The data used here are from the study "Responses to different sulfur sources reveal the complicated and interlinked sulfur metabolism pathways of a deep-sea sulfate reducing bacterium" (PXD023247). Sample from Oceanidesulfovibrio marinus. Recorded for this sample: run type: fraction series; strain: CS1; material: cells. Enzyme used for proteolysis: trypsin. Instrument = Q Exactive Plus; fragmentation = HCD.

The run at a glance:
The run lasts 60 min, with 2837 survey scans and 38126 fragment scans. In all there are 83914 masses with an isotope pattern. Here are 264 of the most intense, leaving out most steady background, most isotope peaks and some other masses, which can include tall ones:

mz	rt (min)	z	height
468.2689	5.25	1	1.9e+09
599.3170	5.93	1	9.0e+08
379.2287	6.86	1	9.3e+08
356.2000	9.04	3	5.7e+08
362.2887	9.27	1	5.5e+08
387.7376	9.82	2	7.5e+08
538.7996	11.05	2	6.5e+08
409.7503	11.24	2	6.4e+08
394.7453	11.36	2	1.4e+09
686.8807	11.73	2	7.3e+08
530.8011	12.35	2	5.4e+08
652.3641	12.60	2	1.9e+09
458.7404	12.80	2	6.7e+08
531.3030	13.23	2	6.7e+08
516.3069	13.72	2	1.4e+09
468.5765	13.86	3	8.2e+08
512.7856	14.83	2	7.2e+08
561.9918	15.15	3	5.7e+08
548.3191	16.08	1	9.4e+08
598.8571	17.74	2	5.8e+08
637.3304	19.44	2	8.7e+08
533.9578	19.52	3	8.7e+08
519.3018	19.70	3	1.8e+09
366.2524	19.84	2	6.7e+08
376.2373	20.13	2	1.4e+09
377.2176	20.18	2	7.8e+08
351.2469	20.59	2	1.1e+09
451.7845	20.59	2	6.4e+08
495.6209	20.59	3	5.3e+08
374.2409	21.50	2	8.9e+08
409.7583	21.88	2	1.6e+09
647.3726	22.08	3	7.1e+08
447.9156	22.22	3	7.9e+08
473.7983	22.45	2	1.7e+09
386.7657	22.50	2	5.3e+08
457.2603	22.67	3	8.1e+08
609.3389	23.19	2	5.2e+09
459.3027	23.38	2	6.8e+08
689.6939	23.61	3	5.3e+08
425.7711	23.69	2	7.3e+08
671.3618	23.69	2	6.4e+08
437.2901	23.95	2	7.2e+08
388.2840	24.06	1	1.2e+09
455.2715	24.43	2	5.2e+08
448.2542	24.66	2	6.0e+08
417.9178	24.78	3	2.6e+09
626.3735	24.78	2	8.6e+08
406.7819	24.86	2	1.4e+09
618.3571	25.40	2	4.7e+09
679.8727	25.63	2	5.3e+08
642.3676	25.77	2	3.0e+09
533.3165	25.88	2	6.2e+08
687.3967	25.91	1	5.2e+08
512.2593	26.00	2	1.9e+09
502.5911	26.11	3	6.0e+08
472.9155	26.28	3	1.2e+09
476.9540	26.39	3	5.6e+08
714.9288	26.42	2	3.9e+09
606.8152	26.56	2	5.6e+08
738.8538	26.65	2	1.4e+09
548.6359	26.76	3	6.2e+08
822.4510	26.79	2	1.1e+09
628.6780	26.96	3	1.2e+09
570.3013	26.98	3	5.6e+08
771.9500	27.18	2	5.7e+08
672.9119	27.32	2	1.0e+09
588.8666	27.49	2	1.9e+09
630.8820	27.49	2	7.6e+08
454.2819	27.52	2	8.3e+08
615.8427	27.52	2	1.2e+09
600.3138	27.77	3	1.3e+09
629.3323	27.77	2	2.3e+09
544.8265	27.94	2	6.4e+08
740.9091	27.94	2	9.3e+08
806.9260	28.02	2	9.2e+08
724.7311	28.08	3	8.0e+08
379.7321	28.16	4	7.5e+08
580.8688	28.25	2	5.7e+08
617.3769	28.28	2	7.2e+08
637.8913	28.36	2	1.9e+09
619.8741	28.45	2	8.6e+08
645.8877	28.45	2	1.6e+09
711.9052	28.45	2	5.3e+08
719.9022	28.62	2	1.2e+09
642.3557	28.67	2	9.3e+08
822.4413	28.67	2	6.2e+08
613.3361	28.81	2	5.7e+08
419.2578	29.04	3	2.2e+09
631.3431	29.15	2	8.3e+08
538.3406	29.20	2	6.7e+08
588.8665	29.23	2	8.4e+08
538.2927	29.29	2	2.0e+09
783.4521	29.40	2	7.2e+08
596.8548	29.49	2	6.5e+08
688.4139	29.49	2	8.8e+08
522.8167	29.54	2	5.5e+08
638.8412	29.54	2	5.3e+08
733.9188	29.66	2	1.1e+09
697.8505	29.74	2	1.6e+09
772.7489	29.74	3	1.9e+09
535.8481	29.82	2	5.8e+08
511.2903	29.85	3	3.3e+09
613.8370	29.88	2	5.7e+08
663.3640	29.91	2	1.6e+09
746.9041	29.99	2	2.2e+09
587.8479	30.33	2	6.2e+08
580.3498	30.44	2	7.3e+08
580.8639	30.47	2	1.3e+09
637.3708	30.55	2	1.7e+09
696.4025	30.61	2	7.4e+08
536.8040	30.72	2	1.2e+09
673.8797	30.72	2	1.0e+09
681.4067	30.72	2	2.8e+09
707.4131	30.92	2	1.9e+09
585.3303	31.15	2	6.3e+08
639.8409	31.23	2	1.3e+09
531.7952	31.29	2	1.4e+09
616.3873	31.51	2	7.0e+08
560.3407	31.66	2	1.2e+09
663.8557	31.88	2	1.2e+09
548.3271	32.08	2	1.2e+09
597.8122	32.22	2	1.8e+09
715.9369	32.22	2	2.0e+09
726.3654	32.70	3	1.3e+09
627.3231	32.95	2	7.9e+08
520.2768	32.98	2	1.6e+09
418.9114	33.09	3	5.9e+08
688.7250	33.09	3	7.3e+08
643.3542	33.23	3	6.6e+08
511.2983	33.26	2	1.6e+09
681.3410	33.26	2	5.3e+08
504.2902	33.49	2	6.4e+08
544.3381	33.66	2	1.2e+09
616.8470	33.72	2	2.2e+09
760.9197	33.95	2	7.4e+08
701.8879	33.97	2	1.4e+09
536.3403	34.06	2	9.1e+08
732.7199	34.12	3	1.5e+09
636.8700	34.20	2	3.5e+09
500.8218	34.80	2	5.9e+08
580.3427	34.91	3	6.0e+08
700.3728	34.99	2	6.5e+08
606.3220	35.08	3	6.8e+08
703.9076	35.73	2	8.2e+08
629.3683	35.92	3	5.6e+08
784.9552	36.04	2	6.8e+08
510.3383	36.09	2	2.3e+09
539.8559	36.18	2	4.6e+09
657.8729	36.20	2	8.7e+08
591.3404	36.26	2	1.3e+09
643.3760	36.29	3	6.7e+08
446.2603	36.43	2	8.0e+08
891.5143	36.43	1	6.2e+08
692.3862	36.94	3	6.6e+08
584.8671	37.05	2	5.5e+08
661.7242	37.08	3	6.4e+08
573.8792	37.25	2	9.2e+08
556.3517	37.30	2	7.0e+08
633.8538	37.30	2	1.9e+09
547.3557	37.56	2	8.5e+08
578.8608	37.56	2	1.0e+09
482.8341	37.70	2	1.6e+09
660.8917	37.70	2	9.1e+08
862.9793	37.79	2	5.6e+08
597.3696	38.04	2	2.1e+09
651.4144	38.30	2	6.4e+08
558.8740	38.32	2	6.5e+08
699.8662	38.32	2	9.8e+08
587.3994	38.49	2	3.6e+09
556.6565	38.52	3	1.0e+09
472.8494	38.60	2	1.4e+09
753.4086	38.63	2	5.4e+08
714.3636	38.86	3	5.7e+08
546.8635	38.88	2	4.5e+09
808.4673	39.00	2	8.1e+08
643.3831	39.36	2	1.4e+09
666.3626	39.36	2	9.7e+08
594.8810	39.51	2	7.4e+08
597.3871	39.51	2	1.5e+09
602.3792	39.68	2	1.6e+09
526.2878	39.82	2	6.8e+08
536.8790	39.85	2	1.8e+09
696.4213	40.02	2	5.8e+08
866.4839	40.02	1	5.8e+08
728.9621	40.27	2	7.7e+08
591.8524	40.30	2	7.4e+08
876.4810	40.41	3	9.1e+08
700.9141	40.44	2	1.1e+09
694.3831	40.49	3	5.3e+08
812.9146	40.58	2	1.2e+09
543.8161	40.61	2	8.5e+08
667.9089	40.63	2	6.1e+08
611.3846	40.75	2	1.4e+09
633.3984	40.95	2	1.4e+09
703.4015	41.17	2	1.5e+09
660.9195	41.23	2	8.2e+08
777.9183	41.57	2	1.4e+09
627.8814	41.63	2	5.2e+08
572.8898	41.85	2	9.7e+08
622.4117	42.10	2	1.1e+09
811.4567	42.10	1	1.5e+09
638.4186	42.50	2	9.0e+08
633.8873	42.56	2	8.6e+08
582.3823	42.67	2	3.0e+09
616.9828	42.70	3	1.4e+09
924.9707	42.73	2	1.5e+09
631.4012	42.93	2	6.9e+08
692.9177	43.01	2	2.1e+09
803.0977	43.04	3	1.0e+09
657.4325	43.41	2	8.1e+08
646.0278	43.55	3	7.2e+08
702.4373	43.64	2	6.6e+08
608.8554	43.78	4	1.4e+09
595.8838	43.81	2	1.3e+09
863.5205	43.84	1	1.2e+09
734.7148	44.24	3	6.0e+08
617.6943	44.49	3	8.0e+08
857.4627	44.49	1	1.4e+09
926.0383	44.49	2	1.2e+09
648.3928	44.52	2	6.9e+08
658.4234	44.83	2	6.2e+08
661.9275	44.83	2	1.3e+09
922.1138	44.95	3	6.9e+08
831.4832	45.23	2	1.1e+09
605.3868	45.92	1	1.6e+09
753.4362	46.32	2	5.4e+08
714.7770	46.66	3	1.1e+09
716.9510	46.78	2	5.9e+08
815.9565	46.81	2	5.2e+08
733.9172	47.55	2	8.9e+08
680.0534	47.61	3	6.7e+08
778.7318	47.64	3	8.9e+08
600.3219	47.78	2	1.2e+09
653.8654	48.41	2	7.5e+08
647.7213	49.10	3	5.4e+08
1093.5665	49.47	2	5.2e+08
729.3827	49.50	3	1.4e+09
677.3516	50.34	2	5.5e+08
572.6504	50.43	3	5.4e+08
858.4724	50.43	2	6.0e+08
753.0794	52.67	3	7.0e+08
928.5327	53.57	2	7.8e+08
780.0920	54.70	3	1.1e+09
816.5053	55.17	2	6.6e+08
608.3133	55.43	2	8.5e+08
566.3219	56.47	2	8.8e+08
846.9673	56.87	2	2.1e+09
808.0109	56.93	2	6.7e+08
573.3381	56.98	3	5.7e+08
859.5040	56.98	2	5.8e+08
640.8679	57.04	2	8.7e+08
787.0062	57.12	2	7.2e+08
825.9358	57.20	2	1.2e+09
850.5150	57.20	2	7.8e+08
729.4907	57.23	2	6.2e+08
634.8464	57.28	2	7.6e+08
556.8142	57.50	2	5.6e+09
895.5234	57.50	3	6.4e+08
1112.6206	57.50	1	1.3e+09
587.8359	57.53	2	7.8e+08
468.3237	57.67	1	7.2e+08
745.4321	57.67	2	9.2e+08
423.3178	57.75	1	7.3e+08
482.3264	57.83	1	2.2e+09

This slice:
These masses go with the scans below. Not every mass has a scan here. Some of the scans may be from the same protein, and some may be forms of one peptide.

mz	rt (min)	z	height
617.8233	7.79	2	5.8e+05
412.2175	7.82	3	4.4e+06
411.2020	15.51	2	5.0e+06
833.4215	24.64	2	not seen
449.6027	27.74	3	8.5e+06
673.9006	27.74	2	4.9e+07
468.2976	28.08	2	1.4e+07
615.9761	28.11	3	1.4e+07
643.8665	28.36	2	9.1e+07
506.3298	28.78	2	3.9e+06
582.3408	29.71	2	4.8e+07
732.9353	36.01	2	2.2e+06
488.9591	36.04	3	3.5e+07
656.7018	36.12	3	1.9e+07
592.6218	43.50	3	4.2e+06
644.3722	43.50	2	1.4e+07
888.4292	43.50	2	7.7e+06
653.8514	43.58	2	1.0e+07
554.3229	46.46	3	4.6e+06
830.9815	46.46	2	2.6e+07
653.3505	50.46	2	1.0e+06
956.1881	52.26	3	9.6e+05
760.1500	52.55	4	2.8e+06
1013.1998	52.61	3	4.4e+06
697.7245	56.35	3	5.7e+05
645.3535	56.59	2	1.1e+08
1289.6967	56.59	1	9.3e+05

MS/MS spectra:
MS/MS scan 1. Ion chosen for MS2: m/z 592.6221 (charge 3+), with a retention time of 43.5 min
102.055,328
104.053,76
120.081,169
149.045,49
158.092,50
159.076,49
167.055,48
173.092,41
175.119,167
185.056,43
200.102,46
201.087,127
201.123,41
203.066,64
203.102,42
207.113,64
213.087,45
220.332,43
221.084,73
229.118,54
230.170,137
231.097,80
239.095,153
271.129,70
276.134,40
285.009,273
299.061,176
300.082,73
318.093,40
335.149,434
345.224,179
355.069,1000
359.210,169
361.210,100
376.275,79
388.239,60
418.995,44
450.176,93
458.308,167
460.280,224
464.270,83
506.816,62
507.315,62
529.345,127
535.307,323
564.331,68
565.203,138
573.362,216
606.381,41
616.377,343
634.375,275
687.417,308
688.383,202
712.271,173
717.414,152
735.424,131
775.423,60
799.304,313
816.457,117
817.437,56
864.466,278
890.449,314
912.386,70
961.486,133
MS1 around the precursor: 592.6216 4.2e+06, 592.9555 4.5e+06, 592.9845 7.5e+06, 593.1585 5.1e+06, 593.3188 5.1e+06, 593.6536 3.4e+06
Possible identities: {"[TMT6plex]-GTFVTELSFDDC[Carbamidomethyl]R": "secure"}
Protein: HTH gntR-type domain-containing protein (DQK91_07995, A0A6P1ZIK3)
Matched peaks:
y2+	335.149
imm. E	102.055
b3+	535.307
y6+	799.304
b6+	864.466
b4+	634.375
y5+	712.271
imm. F	120.081
y1+	175.119
b5-H2O+	717.414
y4+	565.203
cleaved tag	230.170
b5+	735.424
y3+	450.176
y7+	912.386
a3+	507.315
b2+	388.239
y1-NH3+	158.092
a4+	606.381
Probable second peptide in the scan: [TMT6plex]-MVIDSDAEASALGLR (3+), giving y3+ 345.224, y4+ 458.308, b2+ 460.280, y5+ 529.345, b3+ 573.362, y6+ 616.377, y7+ 687.417, b5+ 775.423, y8+ 816.457, b6+ 890.449, b7+ 961.486

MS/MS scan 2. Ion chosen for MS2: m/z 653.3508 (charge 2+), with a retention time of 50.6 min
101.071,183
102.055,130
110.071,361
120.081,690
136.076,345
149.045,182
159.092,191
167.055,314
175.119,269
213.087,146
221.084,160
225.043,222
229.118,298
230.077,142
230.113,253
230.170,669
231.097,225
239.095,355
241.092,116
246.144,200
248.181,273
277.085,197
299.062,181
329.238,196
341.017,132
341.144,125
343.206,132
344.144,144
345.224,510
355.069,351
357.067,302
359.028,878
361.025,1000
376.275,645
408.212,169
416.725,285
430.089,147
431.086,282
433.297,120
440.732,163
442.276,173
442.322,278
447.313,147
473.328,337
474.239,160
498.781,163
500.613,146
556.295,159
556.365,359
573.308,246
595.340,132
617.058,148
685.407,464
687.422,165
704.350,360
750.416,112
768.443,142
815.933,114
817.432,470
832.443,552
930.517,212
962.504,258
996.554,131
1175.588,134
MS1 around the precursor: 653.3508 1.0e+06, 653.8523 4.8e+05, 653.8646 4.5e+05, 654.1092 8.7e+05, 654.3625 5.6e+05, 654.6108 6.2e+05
Possible identities: {"[TMT6plex]-VLNEM[Oxidation]LDNI": "probable"}
Protein: HTH gntR-type domain-containing protein (DQK91_07995, A0A6P1ZIK3)
Matched peaks:
cleaved tag	230.170
b5+	832.443
b4+	685.407
b3+	556.365
y2-NH3+	229.118
b2+	442.322
y2+	246.144
b1+	329.238
y3-NH3+	344.144
b5-CH4SO+	768.443
b7-CH4SO+	996.554
imm. E	102.055

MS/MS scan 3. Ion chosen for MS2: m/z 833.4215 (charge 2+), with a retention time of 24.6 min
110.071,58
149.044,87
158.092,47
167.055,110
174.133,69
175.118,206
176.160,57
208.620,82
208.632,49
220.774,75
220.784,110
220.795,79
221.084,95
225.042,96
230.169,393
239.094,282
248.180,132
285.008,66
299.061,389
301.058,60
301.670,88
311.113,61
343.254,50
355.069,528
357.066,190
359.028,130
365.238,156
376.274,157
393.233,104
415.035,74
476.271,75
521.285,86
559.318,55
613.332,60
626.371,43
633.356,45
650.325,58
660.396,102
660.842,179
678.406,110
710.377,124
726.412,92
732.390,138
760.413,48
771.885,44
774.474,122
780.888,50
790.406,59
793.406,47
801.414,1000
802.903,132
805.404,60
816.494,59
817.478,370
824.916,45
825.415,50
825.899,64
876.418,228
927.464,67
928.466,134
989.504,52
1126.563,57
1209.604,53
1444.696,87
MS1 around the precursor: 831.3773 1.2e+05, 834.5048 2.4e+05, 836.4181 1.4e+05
Possible identities: {"[TMT6plex]-YM[Oxidation]HLPEEAQFR": "probable"}
Protein: Cupin domain-containing protein (E8L03_16745, A0ABX6NII9)
Matched peaks:
precursor-CH4SO++	801.414
cleaved tag	230.169
y7+	876.418
y1+	175.118
a1+	365.238
b1+	393.233
b4-CH4SO+	726.412
y4+	521.285
b2-CH4SO+	476.271
b3-CH4SO+	613.332
b4+	790.406
imm. H	110.071
y5+	650.325
y9+	1126.563
y10-CH4SO+	1209.604
y8+	989.504
y1-NH3+	158.092

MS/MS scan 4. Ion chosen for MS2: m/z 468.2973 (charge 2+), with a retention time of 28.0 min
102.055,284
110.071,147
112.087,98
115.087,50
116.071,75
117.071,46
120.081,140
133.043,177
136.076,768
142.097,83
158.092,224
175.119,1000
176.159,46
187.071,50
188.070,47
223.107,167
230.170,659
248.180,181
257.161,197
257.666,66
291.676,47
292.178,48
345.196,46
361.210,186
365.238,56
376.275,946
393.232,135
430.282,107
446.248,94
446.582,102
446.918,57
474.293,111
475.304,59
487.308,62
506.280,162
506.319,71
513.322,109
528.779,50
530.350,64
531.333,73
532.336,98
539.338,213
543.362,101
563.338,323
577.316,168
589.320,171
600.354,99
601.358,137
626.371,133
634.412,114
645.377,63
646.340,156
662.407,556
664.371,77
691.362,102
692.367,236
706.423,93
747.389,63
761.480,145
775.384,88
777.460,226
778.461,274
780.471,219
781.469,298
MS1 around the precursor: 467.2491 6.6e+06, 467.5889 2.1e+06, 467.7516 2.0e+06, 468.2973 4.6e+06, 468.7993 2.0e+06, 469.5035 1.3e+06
Possible identities: no peptide assigned

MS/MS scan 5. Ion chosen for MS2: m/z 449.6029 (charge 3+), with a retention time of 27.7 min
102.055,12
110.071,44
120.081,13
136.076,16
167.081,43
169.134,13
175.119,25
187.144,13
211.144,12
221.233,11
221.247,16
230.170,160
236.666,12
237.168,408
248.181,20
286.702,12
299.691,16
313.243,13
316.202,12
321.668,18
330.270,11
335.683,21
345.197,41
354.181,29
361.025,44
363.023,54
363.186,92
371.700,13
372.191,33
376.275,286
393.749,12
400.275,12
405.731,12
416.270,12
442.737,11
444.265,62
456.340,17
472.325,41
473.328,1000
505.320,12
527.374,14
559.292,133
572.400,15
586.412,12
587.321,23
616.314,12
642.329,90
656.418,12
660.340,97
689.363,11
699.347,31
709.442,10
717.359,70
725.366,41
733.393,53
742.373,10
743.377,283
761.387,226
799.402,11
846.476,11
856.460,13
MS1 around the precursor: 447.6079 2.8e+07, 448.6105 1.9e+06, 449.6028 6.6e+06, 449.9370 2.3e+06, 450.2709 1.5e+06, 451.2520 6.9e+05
Possible identities: {"[TMT6plex]-DVDTTIPK[TMT6plex]": "secure"}
Protein: MCE family protein (DQK91_08325, A0A6P1ZIE9)
Matched peaks:
y2+	473.328
y2++	237.168
y1+	376.275
b5-H2O+	743.377
b5+	761.387
cleaved tag	230.170
b3+	559.292
b4+	660.340
b4-H2O+	642.329
b2+	444.265
a5+	733.393
b1+	345.197
b6-H2O+	856.460
a2+	416.270
int. IP	211.144
y3+	586.412

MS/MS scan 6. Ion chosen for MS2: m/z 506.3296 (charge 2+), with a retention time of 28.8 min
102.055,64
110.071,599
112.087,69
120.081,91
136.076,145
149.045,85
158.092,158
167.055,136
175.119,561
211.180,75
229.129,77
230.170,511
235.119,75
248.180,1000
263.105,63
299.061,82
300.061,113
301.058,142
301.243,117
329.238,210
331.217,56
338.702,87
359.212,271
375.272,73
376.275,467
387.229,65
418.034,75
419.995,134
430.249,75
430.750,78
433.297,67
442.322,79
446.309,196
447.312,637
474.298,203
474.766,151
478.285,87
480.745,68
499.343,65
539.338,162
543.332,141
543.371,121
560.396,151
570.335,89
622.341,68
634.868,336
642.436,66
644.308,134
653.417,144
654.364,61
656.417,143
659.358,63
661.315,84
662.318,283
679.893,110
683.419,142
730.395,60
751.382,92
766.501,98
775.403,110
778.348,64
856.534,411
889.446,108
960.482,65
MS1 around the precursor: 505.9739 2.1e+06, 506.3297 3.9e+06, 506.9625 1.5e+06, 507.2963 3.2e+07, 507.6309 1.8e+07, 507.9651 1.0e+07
Possible identities: {"[TMT6plex]-VIGLPAGR": "probable"}
Protein: ABC transporter permease (DQK91_19545, A0A6P1ZDL3)
Matched peaks:
y1+	175.119
cleaved tag	230.170
b1+	329.238
y1-NH3+	158.092
y7+	683.419
a1+	301.243
y6+	570.335
b2+	442.322
imm. R-NH3	112.087
b3+	499.343
Probable second peptide in the scan: [TMT6plex]-EESSINALAK[TMT6plex] (3+), giving y1+ 376.275, y2+ 447.312, y3+ 560.396, b4+ 662.318, b5+ 775.403, b6+ 889.446, b7+ 960.482

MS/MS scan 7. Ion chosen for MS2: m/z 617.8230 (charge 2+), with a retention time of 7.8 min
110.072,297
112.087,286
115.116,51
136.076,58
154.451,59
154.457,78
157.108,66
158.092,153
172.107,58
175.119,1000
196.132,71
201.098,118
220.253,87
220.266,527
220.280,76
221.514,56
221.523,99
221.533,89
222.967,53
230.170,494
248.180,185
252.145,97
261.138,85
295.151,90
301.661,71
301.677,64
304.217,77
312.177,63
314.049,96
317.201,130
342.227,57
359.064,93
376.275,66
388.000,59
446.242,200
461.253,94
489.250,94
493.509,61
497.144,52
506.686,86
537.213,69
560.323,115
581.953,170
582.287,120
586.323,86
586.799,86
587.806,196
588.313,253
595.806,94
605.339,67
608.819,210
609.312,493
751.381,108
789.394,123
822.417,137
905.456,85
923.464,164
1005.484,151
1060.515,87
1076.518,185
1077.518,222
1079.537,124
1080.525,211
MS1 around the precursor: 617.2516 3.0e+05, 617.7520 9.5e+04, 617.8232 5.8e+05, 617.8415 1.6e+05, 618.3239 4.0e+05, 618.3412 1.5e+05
Possible identities: {"[TMT6plex]-SEAAYATHR": "secure"}
Protein: Asparagine--tRNA ligase (asnS, A0A6P1ZBL7)
Matched peaks:
y1+	175.119
cleaved tag	230.170
precursor-NH3++	609.312
imm. H	110.072
imm. R-NH3	112.087
b4+	588.313
precursor-H2O++	608.819
b2+	446.242
b7+	923.464
y1-NH3+	158.092
b6+	822.417
b1+	317.201
y7+	789.394
a4+	560.323
b5+	751.381
y2-NH3+	295.151
b8+	1060.515
b7-H2O+	905.456
y1-H2O+	157.108
y2+	312.177
imm. Y	136.076

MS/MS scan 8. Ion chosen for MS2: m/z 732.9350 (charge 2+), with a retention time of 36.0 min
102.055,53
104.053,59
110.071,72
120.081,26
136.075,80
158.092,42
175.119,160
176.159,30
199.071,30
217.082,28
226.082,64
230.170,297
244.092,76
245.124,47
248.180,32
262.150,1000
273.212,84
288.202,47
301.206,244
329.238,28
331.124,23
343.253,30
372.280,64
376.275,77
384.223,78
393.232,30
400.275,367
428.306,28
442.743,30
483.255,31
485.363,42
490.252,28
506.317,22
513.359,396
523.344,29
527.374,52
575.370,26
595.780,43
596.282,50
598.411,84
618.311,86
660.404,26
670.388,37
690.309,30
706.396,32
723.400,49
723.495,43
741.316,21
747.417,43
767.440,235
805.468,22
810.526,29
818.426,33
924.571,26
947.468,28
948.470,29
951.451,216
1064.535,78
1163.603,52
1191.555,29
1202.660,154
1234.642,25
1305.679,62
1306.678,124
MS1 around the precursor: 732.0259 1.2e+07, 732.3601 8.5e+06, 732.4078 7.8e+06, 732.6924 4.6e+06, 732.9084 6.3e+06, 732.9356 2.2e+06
Possible identities: {"[TMT6plex]-YLAEVHFK[TMT6plex]": "probable"}
Protein: Asparagine--tRNA ligase (asnS, A0A6P1ZBL7)
Matched peaks:
cleaved tag	230.170
imm. Y	136.075
y1+	376.275
imm. H	110.071
imm. E	102.055
b4+	706.396
b1+	393.232
y2+	523.344
imm. F	120.081
y3+	660.404
b2+	506.317
b5+	805.468
Probable second peptide in the scan: [TMT6plex]-AVLPLSGGYDSR (2+), giving y1+ 175.119, y2+ 262.150, b2+ 400.275, b3+ 513.359, b5+ 723.495, y7+ 741.316, b6+ 810.526, b8+ 924.571, y9+ 951.451, y10+ 1064.535, y11+ 1163.603, b10+ 1202.660

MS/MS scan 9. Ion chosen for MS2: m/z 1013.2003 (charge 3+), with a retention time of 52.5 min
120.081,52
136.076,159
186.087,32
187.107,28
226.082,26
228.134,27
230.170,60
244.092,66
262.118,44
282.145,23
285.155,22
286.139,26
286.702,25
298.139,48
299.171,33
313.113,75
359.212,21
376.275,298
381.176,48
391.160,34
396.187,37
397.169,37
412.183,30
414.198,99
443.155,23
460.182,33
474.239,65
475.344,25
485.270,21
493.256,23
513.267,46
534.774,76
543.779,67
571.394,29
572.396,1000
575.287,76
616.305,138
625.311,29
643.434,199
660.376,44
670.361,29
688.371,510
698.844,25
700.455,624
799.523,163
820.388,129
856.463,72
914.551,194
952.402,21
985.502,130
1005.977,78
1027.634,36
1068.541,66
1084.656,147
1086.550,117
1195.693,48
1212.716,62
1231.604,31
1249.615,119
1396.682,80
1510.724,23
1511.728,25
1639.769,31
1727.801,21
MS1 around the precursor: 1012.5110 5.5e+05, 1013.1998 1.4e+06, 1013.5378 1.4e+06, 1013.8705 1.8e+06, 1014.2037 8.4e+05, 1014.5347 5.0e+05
Possible identities: {"[TMT6plex]-EDTLPAETYFNESVQGLDVGAPVK[TMT6plex]": "secure"}
Protein: MCE family protein (DQK91_08325, A0A6P1ZIE9)
Matched peaks:
y3+	572.396
y5+	700.455
b4+	688.371
y1+	376.275
y4+	643.434
y7+	914.551
y6+	799.523
imm. Y	136.076
y9+	1084.656
b7+	985.502
b9+	1249.615
b8+	1086.550
int. QGLD	414.198
b10+	1396.682
b3+	575.287
b6+	856.463
int. NE	244.092
b8-H2O+	1068.541
b2+	474.239
y10+	1212.716
cleaved tag	230.170
imm. F	120.081
int. PAE	298.139
y10-NH3+	1195.693
a4+	660.376
int. FN	262.118
y8+	1027.634
int. FNE	391.160
int. QGL	299.171
int. QG	186.087
b12+	1639.769
b9-H2O+	1231.604
b4-H2O+	670.361
int. SV	187.107
int. VQ	228.134
int. GLD	286.139
int. NE-H2O	226.082
y2+	475.344
b11+ isotope	1511.728
y3++	286.702
b11+	1510.724
int. VQG	285.155
b1+	359.212

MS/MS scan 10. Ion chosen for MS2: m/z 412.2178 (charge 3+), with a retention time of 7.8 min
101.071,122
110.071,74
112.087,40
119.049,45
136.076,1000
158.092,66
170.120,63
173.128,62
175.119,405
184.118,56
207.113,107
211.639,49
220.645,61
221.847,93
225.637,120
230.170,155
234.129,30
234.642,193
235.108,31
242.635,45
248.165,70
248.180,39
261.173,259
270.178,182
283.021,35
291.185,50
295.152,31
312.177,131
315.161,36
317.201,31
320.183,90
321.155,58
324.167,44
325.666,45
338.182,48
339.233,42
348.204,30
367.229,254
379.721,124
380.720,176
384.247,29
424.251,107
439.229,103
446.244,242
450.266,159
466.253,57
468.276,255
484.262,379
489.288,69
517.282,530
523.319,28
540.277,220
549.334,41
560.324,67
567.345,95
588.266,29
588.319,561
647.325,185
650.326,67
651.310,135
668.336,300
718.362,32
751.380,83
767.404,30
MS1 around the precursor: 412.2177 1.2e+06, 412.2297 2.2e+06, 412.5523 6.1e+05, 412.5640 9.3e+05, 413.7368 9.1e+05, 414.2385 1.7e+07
The same neutral mass as scan 7, at another charge and at about the same time. Shared peaks include scan 7's b1+, b2+, b4+, b5+, y1+ and y2+.
Possible identities: {"[TMT6plex]-SEAAYATHR": "secure"}
Protein: Asparagine--tRNA ligase (asnS, A0A6P1ZBL7)
Matched peaks:
imm. Y	136.076
b4+	588.319
b3+	517.282
y1+	175.119
y4+	484.262
b2+	446.244
y5+	647.325
cleaved tag	230.170
y2+	312.177
y3++	207.113
b5+	751.380
imm. H	110.071
a3+	489.288
a4+	560.324
y1-NH3+	158.092
y4-H2O+	466.253
y4++	242.635
y5++	324.167
imm. R-NH3	112.087
y5-H2O++	315.161
y6+	718.362
int. AY	235.108
b1+	317.201
y2-NH3+	295.152

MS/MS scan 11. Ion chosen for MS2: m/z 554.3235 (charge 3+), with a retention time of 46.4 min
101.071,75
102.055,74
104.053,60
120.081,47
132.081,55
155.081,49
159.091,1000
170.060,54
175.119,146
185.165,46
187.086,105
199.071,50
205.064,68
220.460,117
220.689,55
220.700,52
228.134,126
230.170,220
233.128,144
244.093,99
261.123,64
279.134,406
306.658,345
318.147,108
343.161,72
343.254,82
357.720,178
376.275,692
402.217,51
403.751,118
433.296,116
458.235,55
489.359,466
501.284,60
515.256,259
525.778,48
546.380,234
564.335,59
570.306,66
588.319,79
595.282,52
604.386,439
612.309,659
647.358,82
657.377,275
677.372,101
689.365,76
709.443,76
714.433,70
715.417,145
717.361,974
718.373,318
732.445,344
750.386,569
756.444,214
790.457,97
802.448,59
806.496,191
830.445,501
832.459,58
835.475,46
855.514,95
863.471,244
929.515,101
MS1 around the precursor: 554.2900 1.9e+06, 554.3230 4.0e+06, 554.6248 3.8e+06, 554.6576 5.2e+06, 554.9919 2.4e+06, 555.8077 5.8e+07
Possible identities: {"[TMT6plex]-GDVSEIVQDLK[TMT6plex]": "secure"}
Protein: MCE family protein (DQK91_08325, A0A6P1ZIE9)
Matched peaks:
b5+	717.361
y1+	376.275
b6+	830.445
y2+	489.359
y3+	604.386
y4+	732.445
cleaved tag	230.170
y4-H2O++	357.720
y4-NH3+	715.417
b7+	929.515
b4+	588.319
a5+	689.365
imm. Q	101.071
imm. E	102.055
int. VQD	343.161
y4-H2O+	714.433
b4-H2O+	570.306
b3+	501.284
a6+	802.448
b2+	402.217

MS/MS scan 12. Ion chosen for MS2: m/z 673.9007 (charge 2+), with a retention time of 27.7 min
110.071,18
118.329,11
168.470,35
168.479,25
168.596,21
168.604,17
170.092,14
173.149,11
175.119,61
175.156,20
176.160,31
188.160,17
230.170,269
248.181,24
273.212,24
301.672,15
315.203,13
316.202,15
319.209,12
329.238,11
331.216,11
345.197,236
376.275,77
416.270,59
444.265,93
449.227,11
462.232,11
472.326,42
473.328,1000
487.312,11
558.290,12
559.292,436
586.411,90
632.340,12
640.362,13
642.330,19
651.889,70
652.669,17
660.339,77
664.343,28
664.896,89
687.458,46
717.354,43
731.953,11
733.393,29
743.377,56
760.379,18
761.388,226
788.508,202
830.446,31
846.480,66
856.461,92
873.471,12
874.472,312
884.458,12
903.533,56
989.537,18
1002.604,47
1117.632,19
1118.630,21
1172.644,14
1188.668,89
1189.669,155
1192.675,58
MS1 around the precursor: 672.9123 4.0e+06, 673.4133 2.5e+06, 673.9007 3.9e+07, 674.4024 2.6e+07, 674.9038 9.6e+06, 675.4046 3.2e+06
The same neutral mass as scan 5, at another charge and at about the same time. Recurring here: scan 5's b1+, b2+, b3+, b4+, b5+, y1+, y2+ and y3+.
Possible identities: {"[TMT6plex]-DVDTTIPK[TMT6plex]": "secure"}
Protein: MCE family protein (DQK91_08325, A0A6P1ZIE9)
Matched peaks:
y2+	473.328
b3+	559.292
b6+	874.472
cleaved tag	230.170
b1+	345.197
b5+	761.388
y5+	788.508
b2+	444.265
b6-H2O+	856.461
y3+	586.411
precursor-H2O++	664.896
b4+	660.339
y1+	376.275
a6+	846.480
a2+	416.270
y6+	903.533
b5-H2O+	743.377
y7+	1002.604
y4+	687.458
a5+	733.393
b4-H2O+	642.330
a4+	632.340

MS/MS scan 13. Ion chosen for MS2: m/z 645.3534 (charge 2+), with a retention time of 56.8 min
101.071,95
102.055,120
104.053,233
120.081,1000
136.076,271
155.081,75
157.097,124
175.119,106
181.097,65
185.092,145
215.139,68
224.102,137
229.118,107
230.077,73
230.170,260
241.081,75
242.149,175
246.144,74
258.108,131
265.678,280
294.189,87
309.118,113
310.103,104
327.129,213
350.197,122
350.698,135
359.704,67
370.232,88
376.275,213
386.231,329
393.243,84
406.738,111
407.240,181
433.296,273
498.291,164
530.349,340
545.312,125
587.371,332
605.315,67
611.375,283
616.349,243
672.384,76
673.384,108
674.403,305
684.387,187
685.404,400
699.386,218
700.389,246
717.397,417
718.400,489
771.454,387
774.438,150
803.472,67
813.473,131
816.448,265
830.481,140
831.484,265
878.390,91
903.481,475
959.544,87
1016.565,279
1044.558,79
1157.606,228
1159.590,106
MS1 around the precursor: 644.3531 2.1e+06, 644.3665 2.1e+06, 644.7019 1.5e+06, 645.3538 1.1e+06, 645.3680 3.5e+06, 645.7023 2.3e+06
Against scan 2, this peptide measures about 15.99 Da lighter. The peaks in common include that scan's b4+ and y2+. Shifted by that mass: scan 2's b5+ to 816.448.
Possible identities: {"[TMT6plex]-VLNEMLDNI": "probable"}
Protein: HTH gntR-type domain-containing protein (DQK91_07995, A0A6P1ZIK3)
Matched peaks:
b4+	685.404
a7+	1016.565
b5+	816.448
cleaved tag	230.170
imm. M	104.053
imm. E	102.055
y2-NH3+	229.118
b7+	1044.558
y2+	246.144

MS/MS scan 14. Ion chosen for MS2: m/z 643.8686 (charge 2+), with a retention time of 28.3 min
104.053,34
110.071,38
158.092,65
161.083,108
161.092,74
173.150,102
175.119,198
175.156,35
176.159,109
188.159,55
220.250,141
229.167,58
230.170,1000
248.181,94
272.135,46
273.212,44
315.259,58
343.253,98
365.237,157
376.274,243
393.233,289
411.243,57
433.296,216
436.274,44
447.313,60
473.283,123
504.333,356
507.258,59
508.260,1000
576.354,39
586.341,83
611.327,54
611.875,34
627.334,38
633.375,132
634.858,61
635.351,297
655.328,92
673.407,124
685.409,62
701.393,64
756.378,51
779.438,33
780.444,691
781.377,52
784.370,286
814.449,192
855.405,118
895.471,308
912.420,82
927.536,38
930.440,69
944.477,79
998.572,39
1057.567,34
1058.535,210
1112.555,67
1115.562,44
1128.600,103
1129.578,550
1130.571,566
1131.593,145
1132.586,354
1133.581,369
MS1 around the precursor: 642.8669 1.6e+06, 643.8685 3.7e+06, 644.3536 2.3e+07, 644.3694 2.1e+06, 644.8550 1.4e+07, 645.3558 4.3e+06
Possible identities: {"[TMT6plex]-LNEVELANR": "probable"}
Protein: HTH gntR-type domain-containing protein (DQK91_07995, A0A6P1ZIK3)
Matched peaks:
cleaved tag	230.170
precursor-NH3++	635.351
y1+	175.119
b5+	814.449
y4+	473.283
b1+	343.253
b3+	586.341
y8+	944.477
y1-NH3+	158.092
y6+	701.393
b4+	685.409
precursor-H2O++	634.858
a1+	315.259
y2-NH3+	272.135
b7+	998.572
b6+	927.536

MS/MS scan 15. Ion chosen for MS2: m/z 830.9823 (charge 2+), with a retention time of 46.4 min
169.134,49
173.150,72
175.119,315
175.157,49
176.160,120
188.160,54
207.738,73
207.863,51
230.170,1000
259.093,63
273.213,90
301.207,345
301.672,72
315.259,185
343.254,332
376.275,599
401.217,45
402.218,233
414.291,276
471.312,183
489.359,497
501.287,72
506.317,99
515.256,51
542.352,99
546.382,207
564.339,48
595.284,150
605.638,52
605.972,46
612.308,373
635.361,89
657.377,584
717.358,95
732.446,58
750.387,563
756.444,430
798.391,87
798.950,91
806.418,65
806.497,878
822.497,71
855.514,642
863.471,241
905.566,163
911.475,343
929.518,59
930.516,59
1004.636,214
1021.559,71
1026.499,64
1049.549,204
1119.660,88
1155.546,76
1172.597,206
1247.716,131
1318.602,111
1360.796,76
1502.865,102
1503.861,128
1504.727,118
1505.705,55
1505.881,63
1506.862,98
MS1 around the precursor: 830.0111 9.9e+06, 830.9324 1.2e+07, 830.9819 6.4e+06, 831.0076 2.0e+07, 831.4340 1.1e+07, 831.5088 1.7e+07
The same neutral mass as scan 11, at another charge and at about the same time. The peaks in common include scan 11's b2+, b3+, b5+, b7+, y1+, y2+ and y4+.
Possible identities: {"[TMT6plex]-GDVSEIVQDLK[TMT6plex]": "probable"}
Protein: MCE family protein (DQK91_08325, A0A6P1ZIE9)
Matched peaks:
cleaved tag	230.170
y1+	376.275
y2+	489.359
b2+	402.218
b9+	1172.597
b5+	717.358
b3+	501.287
b7+ isotope	930.516
b7+	929.518
y4+	732.446
Probable second peptide in the scan: [TMT6plex]-LYEDLWPGGPER (2+), giving y1+ 175.119, y3+ 401.217, b2+ 506.317, y5+ 515.256, y6+ 612.308, b3+ 635.361, b4+ 750.387, y7+ 798.391, b5+ 863.471, y8+ 911.475, y9+ 1026.499, b6+ 1049.549, y10+ 1155.546, y11+ 1318.602

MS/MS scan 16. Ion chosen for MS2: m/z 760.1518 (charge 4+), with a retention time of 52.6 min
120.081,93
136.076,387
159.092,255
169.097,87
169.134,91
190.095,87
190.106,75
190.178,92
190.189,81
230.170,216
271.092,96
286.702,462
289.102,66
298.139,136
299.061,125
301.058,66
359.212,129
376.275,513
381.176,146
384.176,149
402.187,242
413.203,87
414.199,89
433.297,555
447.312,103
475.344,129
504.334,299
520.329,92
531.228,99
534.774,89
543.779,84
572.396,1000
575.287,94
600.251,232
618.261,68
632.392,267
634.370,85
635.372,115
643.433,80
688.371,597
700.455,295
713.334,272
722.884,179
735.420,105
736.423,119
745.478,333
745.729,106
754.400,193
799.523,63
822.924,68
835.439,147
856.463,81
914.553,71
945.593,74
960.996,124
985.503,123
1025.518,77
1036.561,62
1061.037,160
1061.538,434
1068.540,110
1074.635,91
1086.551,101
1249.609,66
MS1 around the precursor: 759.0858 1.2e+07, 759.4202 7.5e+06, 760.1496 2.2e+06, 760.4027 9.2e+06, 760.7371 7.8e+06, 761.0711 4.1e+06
Same neutral mass as scan 9, at another charge and at about the same time. Recurring here: scan 9's y1+, y2+, y3+, y3++, y4+, y5+, y6+ and y7+.
Possible identities: {"[TMT6plex]-EDTLPAETYFNESVQGLDVGAPVK[TMT6plex]": "secure"}
Protein: MCE family protein (DQK91_08325, A0A6P1ZIE9)
Matched peaks:
y3+	572.396
b4+	688.371
y1+	376.275
y3++	286.702
imm. Y	136.076
y5+	700.455
cleaved tag	230.170
int. PAE	298.139
y2+	475.344
b1+	359.212
b7+	985.503
b8-H2O+	1068.540
b8+	1086.551
b3+	575.287
imm. F	120.081
int. QGLD	414.199
b6+	856.463
y4+	643.433
y7+	914.553
b9+	1249.609
y6+	799.523

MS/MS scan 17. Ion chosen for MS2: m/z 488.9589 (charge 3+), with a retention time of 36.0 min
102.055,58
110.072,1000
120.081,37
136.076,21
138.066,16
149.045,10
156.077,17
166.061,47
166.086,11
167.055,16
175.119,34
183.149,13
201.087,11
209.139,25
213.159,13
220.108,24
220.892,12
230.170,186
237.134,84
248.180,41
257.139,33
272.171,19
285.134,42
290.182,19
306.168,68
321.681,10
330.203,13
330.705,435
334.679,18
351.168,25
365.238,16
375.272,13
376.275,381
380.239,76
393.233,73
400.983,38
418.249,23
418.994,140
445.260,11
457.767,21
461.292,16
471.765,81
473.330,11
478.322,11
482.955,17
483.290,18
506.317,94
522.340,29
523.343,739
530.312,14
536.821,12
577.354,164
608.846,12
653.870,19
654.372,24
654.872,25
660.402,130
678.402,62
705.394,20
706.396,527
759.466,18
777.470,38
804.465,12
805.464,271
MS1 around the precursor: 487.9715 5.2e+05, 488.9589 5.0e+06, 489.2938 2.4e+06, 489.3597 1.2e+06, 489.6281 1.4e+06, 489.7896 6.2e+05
The same neutral mass as scan 8, in a different charge state and at about the same time. Shared peaks include that scan's b1+, b2+, b4+, b5+, y1+, y2+ and y3+.
Possible identities: {"[TMT6plex]-YLAEVHFK[TMT6plex]": "secure"}
Protein: Asparagine--tRNA ligase (asnS, A0A6P1ZBL7)
Matched peaks:
imm. H	110.072
y2+	523.343
b4+	706.396
y3++	330.705
y1+	376.275
b5+	805.464
cleaved tag	230.170
b3+	577.354
y3+	660.402
b2+	506.317
int. VH	237.134
b6++	471.765
y4++	380.239
b1+	393.233
a4+	678.402
imm. E	102.055
int. HF	285.134
a5+	777.470
imm. F	120.081
int. HF-CO	257.139
int. VH-CO	209.139
imm. Y	136.076
y4+	759.466
precursor-H2O+++ isotope	483.290
precursor-H2O+++	482.955
a1+	365.238
y7++	536.821
a2+	478.322
int. AE	201.087

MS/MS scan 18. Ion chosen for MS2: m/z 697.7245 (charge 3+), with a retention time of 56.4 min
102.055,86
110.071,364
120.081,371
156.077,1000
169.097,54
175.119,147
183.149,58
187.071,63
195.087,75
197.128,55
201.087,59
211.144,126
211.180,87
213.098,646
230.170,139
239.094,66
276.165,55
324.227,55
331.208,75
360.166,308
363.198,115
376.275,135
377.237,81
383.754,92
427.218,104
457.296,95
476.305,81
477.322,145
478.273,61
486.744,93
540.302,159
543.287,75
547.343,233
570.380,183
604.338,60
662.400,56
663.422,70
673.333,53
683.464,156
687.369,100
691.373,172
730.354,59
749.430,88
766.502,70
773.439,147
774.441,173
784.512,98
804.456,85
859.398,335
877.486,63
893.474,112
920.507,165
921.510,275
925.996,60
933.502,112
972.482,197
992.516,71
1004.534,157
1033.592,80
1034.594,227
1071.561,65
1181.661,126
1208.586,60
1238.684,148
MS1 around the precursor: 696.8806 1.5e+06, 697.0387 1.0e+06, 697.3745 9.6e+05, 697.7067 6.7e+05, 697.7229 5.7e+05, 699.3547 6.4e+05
Possible identities: {"[TMT6plex]-NLLITVSEDQSALFGVR": "secure"}
Protein: Universal stress protein (DQK91_04860, A0A6P1ZK66)
Matched peaks:
imm. F	120.081
b3+	570.380
b4+	683.464
y1+	175.119
cleaved tag	230.170
b5+	784.512
b2+	457.296
y7+	749.430
imm. E	102.055
y3+	331.208
y9+	992.516
b5-H2O+	766.502
y8+	877.486
y4+	478.273
y11+	1208.586
y6+	662.400
Probable second peptide in the scan: [TMT6plex]-AGEDAGELIAELSQISTR (3+), giving y2+ 276.165, y3+ 363.198, y5+ 604.338, b5+ 673.333, y6+ 691.373, b6+ 730.354, y7+ 804.456, b7+ 859.398, y8+ 933.502, b8+ 972.482, y9+ 1004.534

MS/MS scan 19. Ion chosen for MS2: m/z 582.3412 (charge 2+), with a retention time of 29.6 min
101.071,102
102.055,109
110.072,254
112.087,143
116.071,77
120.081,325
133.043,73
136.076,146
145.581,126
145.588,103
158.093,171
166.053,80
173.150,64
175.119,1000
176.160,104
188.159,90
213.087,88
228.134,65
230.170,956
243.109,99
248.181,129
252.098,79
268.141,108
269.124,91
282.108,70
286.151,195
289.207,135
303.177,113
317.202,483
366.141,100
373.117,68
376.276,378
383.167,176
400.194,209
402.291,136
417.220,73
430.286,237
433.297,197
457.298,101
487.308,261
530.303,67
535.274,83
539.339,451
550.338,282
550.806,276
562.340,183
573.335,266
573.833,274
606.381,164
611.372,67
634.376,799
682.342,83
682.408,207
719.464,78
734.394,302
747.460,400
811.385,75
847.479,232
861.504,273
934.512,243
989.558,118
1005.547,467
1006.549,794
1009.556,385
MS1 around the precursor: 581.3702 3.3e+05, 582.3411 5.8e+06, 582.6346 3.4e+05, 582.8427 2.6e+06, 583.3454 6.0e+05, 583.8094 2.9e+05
Possible identities: {"[TMT6plex]-SIGFINQR": "secure"}
Protein: MCE family protein (DQK91_08325, A0A6P1ZIE9)
Matched peaks:
y1+	175.119
cleaved tag	230.170
b4+	634.376
b1+	317.202
b5+	747.460
imm. F	120.081
y6+	734.394
precursor-H2O++ isotope	573.833
b6+	861.504
precursor-H2O++	573.335
b3+	487.308
b2+	430.286
y7+	847.479
y3-NH3+	400.194
y2-NH3+	286.151
y1-NH3+	158.093
a4+	606.381
imm. R-NH3	112.087
a2+	402.291
a1+	289.207
b7+	989.558
y2+	303.177
imm. Q	101.071
int. NQ	243.109
a5+	719.464
y3+	417.220
y4+	530.303
int. IN	228.134

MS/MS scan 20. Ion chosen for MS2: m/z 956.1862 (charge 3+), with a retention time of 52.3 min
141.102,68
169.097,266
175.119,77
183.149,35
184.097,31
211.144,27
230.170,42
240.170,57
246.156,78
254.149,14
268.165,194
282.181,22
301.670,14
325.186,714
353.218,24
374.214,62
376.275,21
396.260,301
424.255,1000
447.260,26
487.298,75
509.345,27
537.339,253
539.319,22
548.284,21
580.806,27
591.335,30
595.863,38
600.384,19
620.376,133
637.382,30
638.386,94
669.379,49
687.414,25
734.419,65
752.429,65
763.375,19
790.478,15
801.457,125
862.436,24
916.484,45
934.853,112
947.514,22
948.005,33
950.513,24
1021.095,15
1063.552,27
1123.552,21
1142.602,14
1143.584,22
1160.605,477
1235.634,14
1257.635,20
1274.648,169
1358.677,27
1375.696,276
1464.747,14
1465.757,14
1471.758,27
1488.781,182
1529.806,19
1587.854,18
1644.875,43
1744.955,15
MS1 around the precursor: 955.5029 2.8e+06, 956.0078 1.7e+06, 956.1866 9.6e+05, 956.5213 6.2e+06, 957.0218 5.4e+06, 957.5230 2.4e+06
Possible identities: {"[TMT6plex]-FVDK[TMT6plex]ELM[Oxidation]PTLENIVSQPFER": "probable"}
Protein: Asparagine--tRNA ligase (asnS, A0A6P1ZBL7)
Matched peaks:
precursor-CH4SO+++	934.853
y1+	175.119
b7++	669.379
cleaved tag	230.170
b6++	595.863
b3+	591.335
precursor-NH3+++	950.513
y7+	862.436
b5++	539.319
y4+	548.284
y13+	1529.806
y6+	763.375

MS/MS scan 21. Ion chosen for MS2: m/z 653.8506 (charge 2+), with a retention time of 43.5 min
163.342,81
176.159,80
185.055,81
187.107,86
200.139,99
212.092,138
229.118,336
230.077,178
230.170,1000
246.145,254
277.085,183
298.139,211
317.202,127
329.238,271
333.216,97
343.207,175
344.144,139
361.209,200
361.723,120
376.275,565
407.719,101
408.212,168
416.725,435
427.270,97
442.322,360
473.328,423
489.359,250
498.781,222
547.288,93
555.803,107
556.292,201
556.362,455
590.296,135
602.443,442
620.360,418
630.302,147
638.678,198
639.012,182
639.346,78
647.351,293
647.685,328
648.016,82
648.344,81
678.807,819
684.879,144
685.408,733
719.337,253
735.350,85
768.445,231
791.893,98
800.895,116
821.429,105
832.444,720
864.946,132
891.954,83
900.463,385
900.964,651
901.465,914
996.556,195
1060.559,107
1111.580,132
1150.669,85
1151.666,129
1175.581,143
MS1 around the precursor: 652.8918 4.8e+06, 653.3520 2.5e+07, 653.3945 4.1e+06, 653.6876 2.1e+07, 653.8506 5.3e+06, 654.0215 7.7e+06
Possible identities: {"[TMT6plex]-VLNEM[Oxidation]LDNI picked at isotope +1": "secure"}
Protein: HTH gntR-type domain-containing protein (DQK91_07995, A0A6P1ZIK3)
Matched peaks:
cleaved tag	230.170
b4+	685.408
b5+	832.444
b3+	556.362
b2+	442.322
y2-NH3+	229.118
b1+	329.238
y2+	246.145
b5-CH4SO+	768.445
b7-CH4SO+	996.556
y3-NH3+	344.144
b7+	1060.559

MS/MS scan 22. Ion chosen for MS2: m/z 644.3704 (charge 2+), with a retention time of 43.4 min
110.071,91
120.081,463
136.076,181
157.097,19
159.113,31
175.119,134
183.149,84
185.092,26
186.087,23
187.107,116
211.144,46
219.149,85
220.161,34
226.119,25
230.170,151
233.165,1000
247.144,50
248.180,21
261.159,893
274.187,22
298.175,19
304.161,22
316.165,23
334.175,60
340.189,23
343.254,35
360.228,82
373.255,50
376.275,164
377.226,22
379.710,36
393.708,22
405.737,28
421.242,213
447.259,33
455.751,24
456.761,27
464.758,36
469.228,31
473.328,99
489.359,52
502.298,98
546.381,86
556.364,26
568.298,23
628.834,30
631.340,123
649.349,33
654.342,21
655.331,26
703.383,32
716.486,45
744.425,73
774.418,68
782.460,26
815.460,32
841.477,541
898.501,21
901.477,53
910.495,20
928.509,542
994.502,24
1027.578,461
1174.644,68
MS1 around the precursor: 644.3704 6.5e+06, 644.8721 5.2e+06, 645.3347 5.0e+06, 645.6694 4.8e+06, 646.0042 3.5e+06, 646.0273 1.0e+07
Possible identities: {"IFVSPIEEVVR": "secure"}
Protein: P-II family nitrogen regulator (DQK91_05085, A0A6P1ZKB1)
Matched peaks:
a2+	233.165
b2+	261.159
y8+	928.509
y7+	841.477
imm. F	120.081
y9+	1027.578
y7++	421.242
y1+	175.119
y5+	631.340
int. VS	187.107
y4+	502.298
int. FV-CO	219.149
int. PI-CO	183.149
b3+	360.228
y6+	744.425
y10+	1174.644
int. FVS	334.175
int. FV	247.144
y3+	373.255
int. PI	211.144
y8++	464.758
b4+	447.259
int. PIEE	469.228
int. VS-CO	159.113
int. SP	185.092
y8-H2O++	455.751
int. PIE	340.189
int. FVS-H2O	316.165
int. PIEEV	568.298
y2+	274.187
y8-H2O+	910.495
int. SPI	298.175
int. SP-CO	157.097

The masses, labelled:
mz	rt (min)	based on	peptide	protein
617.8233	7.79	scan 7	[TMT6plex]-SEAAYATHR	asnS
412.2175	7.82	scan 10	[TMT6plex]-SEAAYATHR	asnS
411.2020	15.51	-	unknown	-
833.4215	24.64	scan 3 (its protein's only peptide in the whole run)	[TMT6plex]-YM[Oxidation]HLPEEAQFR	Cupin domain-containing protein (A0ABX6NII9) (rests on one peptide)
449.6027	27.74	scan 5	[TMT6plex]-DVDTTIPK[TMT6plex]	MCE family protein (A0A6P1ZIE9)
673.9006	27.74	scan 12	[TMT6plex]-DVDTTIPK[TMT6plex]	MCE family protein (A0A6P1ZIE9)
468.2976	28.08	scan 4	unknown	-
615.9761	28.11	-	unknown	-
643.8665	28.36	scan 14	[TMT6plex]-LNEVELANR	HTH gntR-type domain-containing protein (A0A6P1ZIK3)
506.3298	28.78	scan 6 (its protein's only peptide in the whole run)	[TMT6plex]-VIGLPAGR	ABC transporter permease (A0A6P1ZDL3) (rests on one peptide)
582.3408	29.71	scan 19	[TMT6plex]-SIGFINQR	MCE family protein (A0A6P1ZIE9)
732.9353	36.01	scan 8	[TMT6plex]-YLAEVHFK[TMT6plex]	asnS
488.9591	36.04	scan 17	[TMT6plex]-YLAEVHFK[TMT6plex]	asnS
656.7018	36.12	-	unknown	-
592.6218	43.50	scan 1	[TMT6plex]-GTFVTELSFDDC[Carbamidomethyl]R	HTH gntR-type domain-containing protein (A0A6P1ZIK3)
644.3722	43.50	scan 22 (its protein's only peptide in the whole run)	IFVSPIEEVVR	P-II family nitrogen regulator (A0A6P1ZKB1) (rests on one peptide)
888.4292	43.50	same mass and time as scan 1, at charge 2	[TMT6plex]-GTFVTELSFDDC[Carbamidomethyl]R	HTH gntR-type domain-containing protein (A0A6P1ZIK3)
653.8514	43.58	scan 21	[TMT6plex]-VLNEM[Oxidation]LDNI picked at isotope +1	HTH gntR-type domain-containing protein (A0A6P1ZIK3)
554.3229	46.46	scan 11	[TMT6plex]-GDVSEIVQDLK[TMT6plex]	MCE family protein (A0A6P1ZIE9)
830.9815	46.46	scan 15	[TMT6plex]-GDVSEIVQDLK[TMT6plex]	MCE family protein (A0A6P1ZIE9)
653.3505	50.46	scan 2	[TMT6plex]-VLNEM[Oxidation]LDNI	HTH gntR-type domain-containing protein (A0A6P1ZIK3)
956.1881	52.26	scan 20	[TMT6plex]-FVDK[TMT6plex]ELM[Oxidation]PTLENIVSQPFER	asnS
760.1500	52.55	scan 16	[TMT6plex]-EDTLPAETYFNESVQGLDVGAPVK[TMT6plex]	MCE family protein (A0A6P1ZIE9)
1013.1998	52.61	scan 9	[TMT6plex]-EDTLPAETYFNESVQGLDVGAPVK[TMT6plex]	MCE family protein (A0A6P1ZIE9)
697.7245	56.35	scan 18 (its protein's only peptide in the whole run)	[TMT6plex]-NLLITVSEDQSALFGVR	Universal stress protein (A0A6P1ZK66) (rests on one peptide)
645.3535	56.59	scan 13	[TMT6plex]-VLNEMLDNI	HTH gntR-type domain-containing protein (A0A6P1ZIK3)
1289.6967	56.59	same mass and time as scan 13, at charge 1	[TMT6plex]-VLNEMLDNI	HTH gntR-type domain-containing protein (A0A6P1ZIK3)

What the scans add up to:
- Scans 1, 2, 13, 14 and 21: 3 peptides of HTH gntR-type domain-containing protein (DQK91_07995, A0A6P1ZIK3). These scans cover residues 33-41, 69-81 and 209-217 of its 217 residues.
- Scans 5, 9, 11, 12, 15, 16 and 19: 4 peptides of MCE family protein (DQK91_08325, A0A6P1ZIE9). These scans cover residues 36-59, 70-77, 108-115 and 341-351 of its 385 residues.
- Scans 7, 8, 10, 17 and 20: 3 peptides of Asparagine--tRNA ligase (asnS, A0A6P1ZBL7). These scans cover residues 137-145, 284-303 and 337-344 of its 462 residues.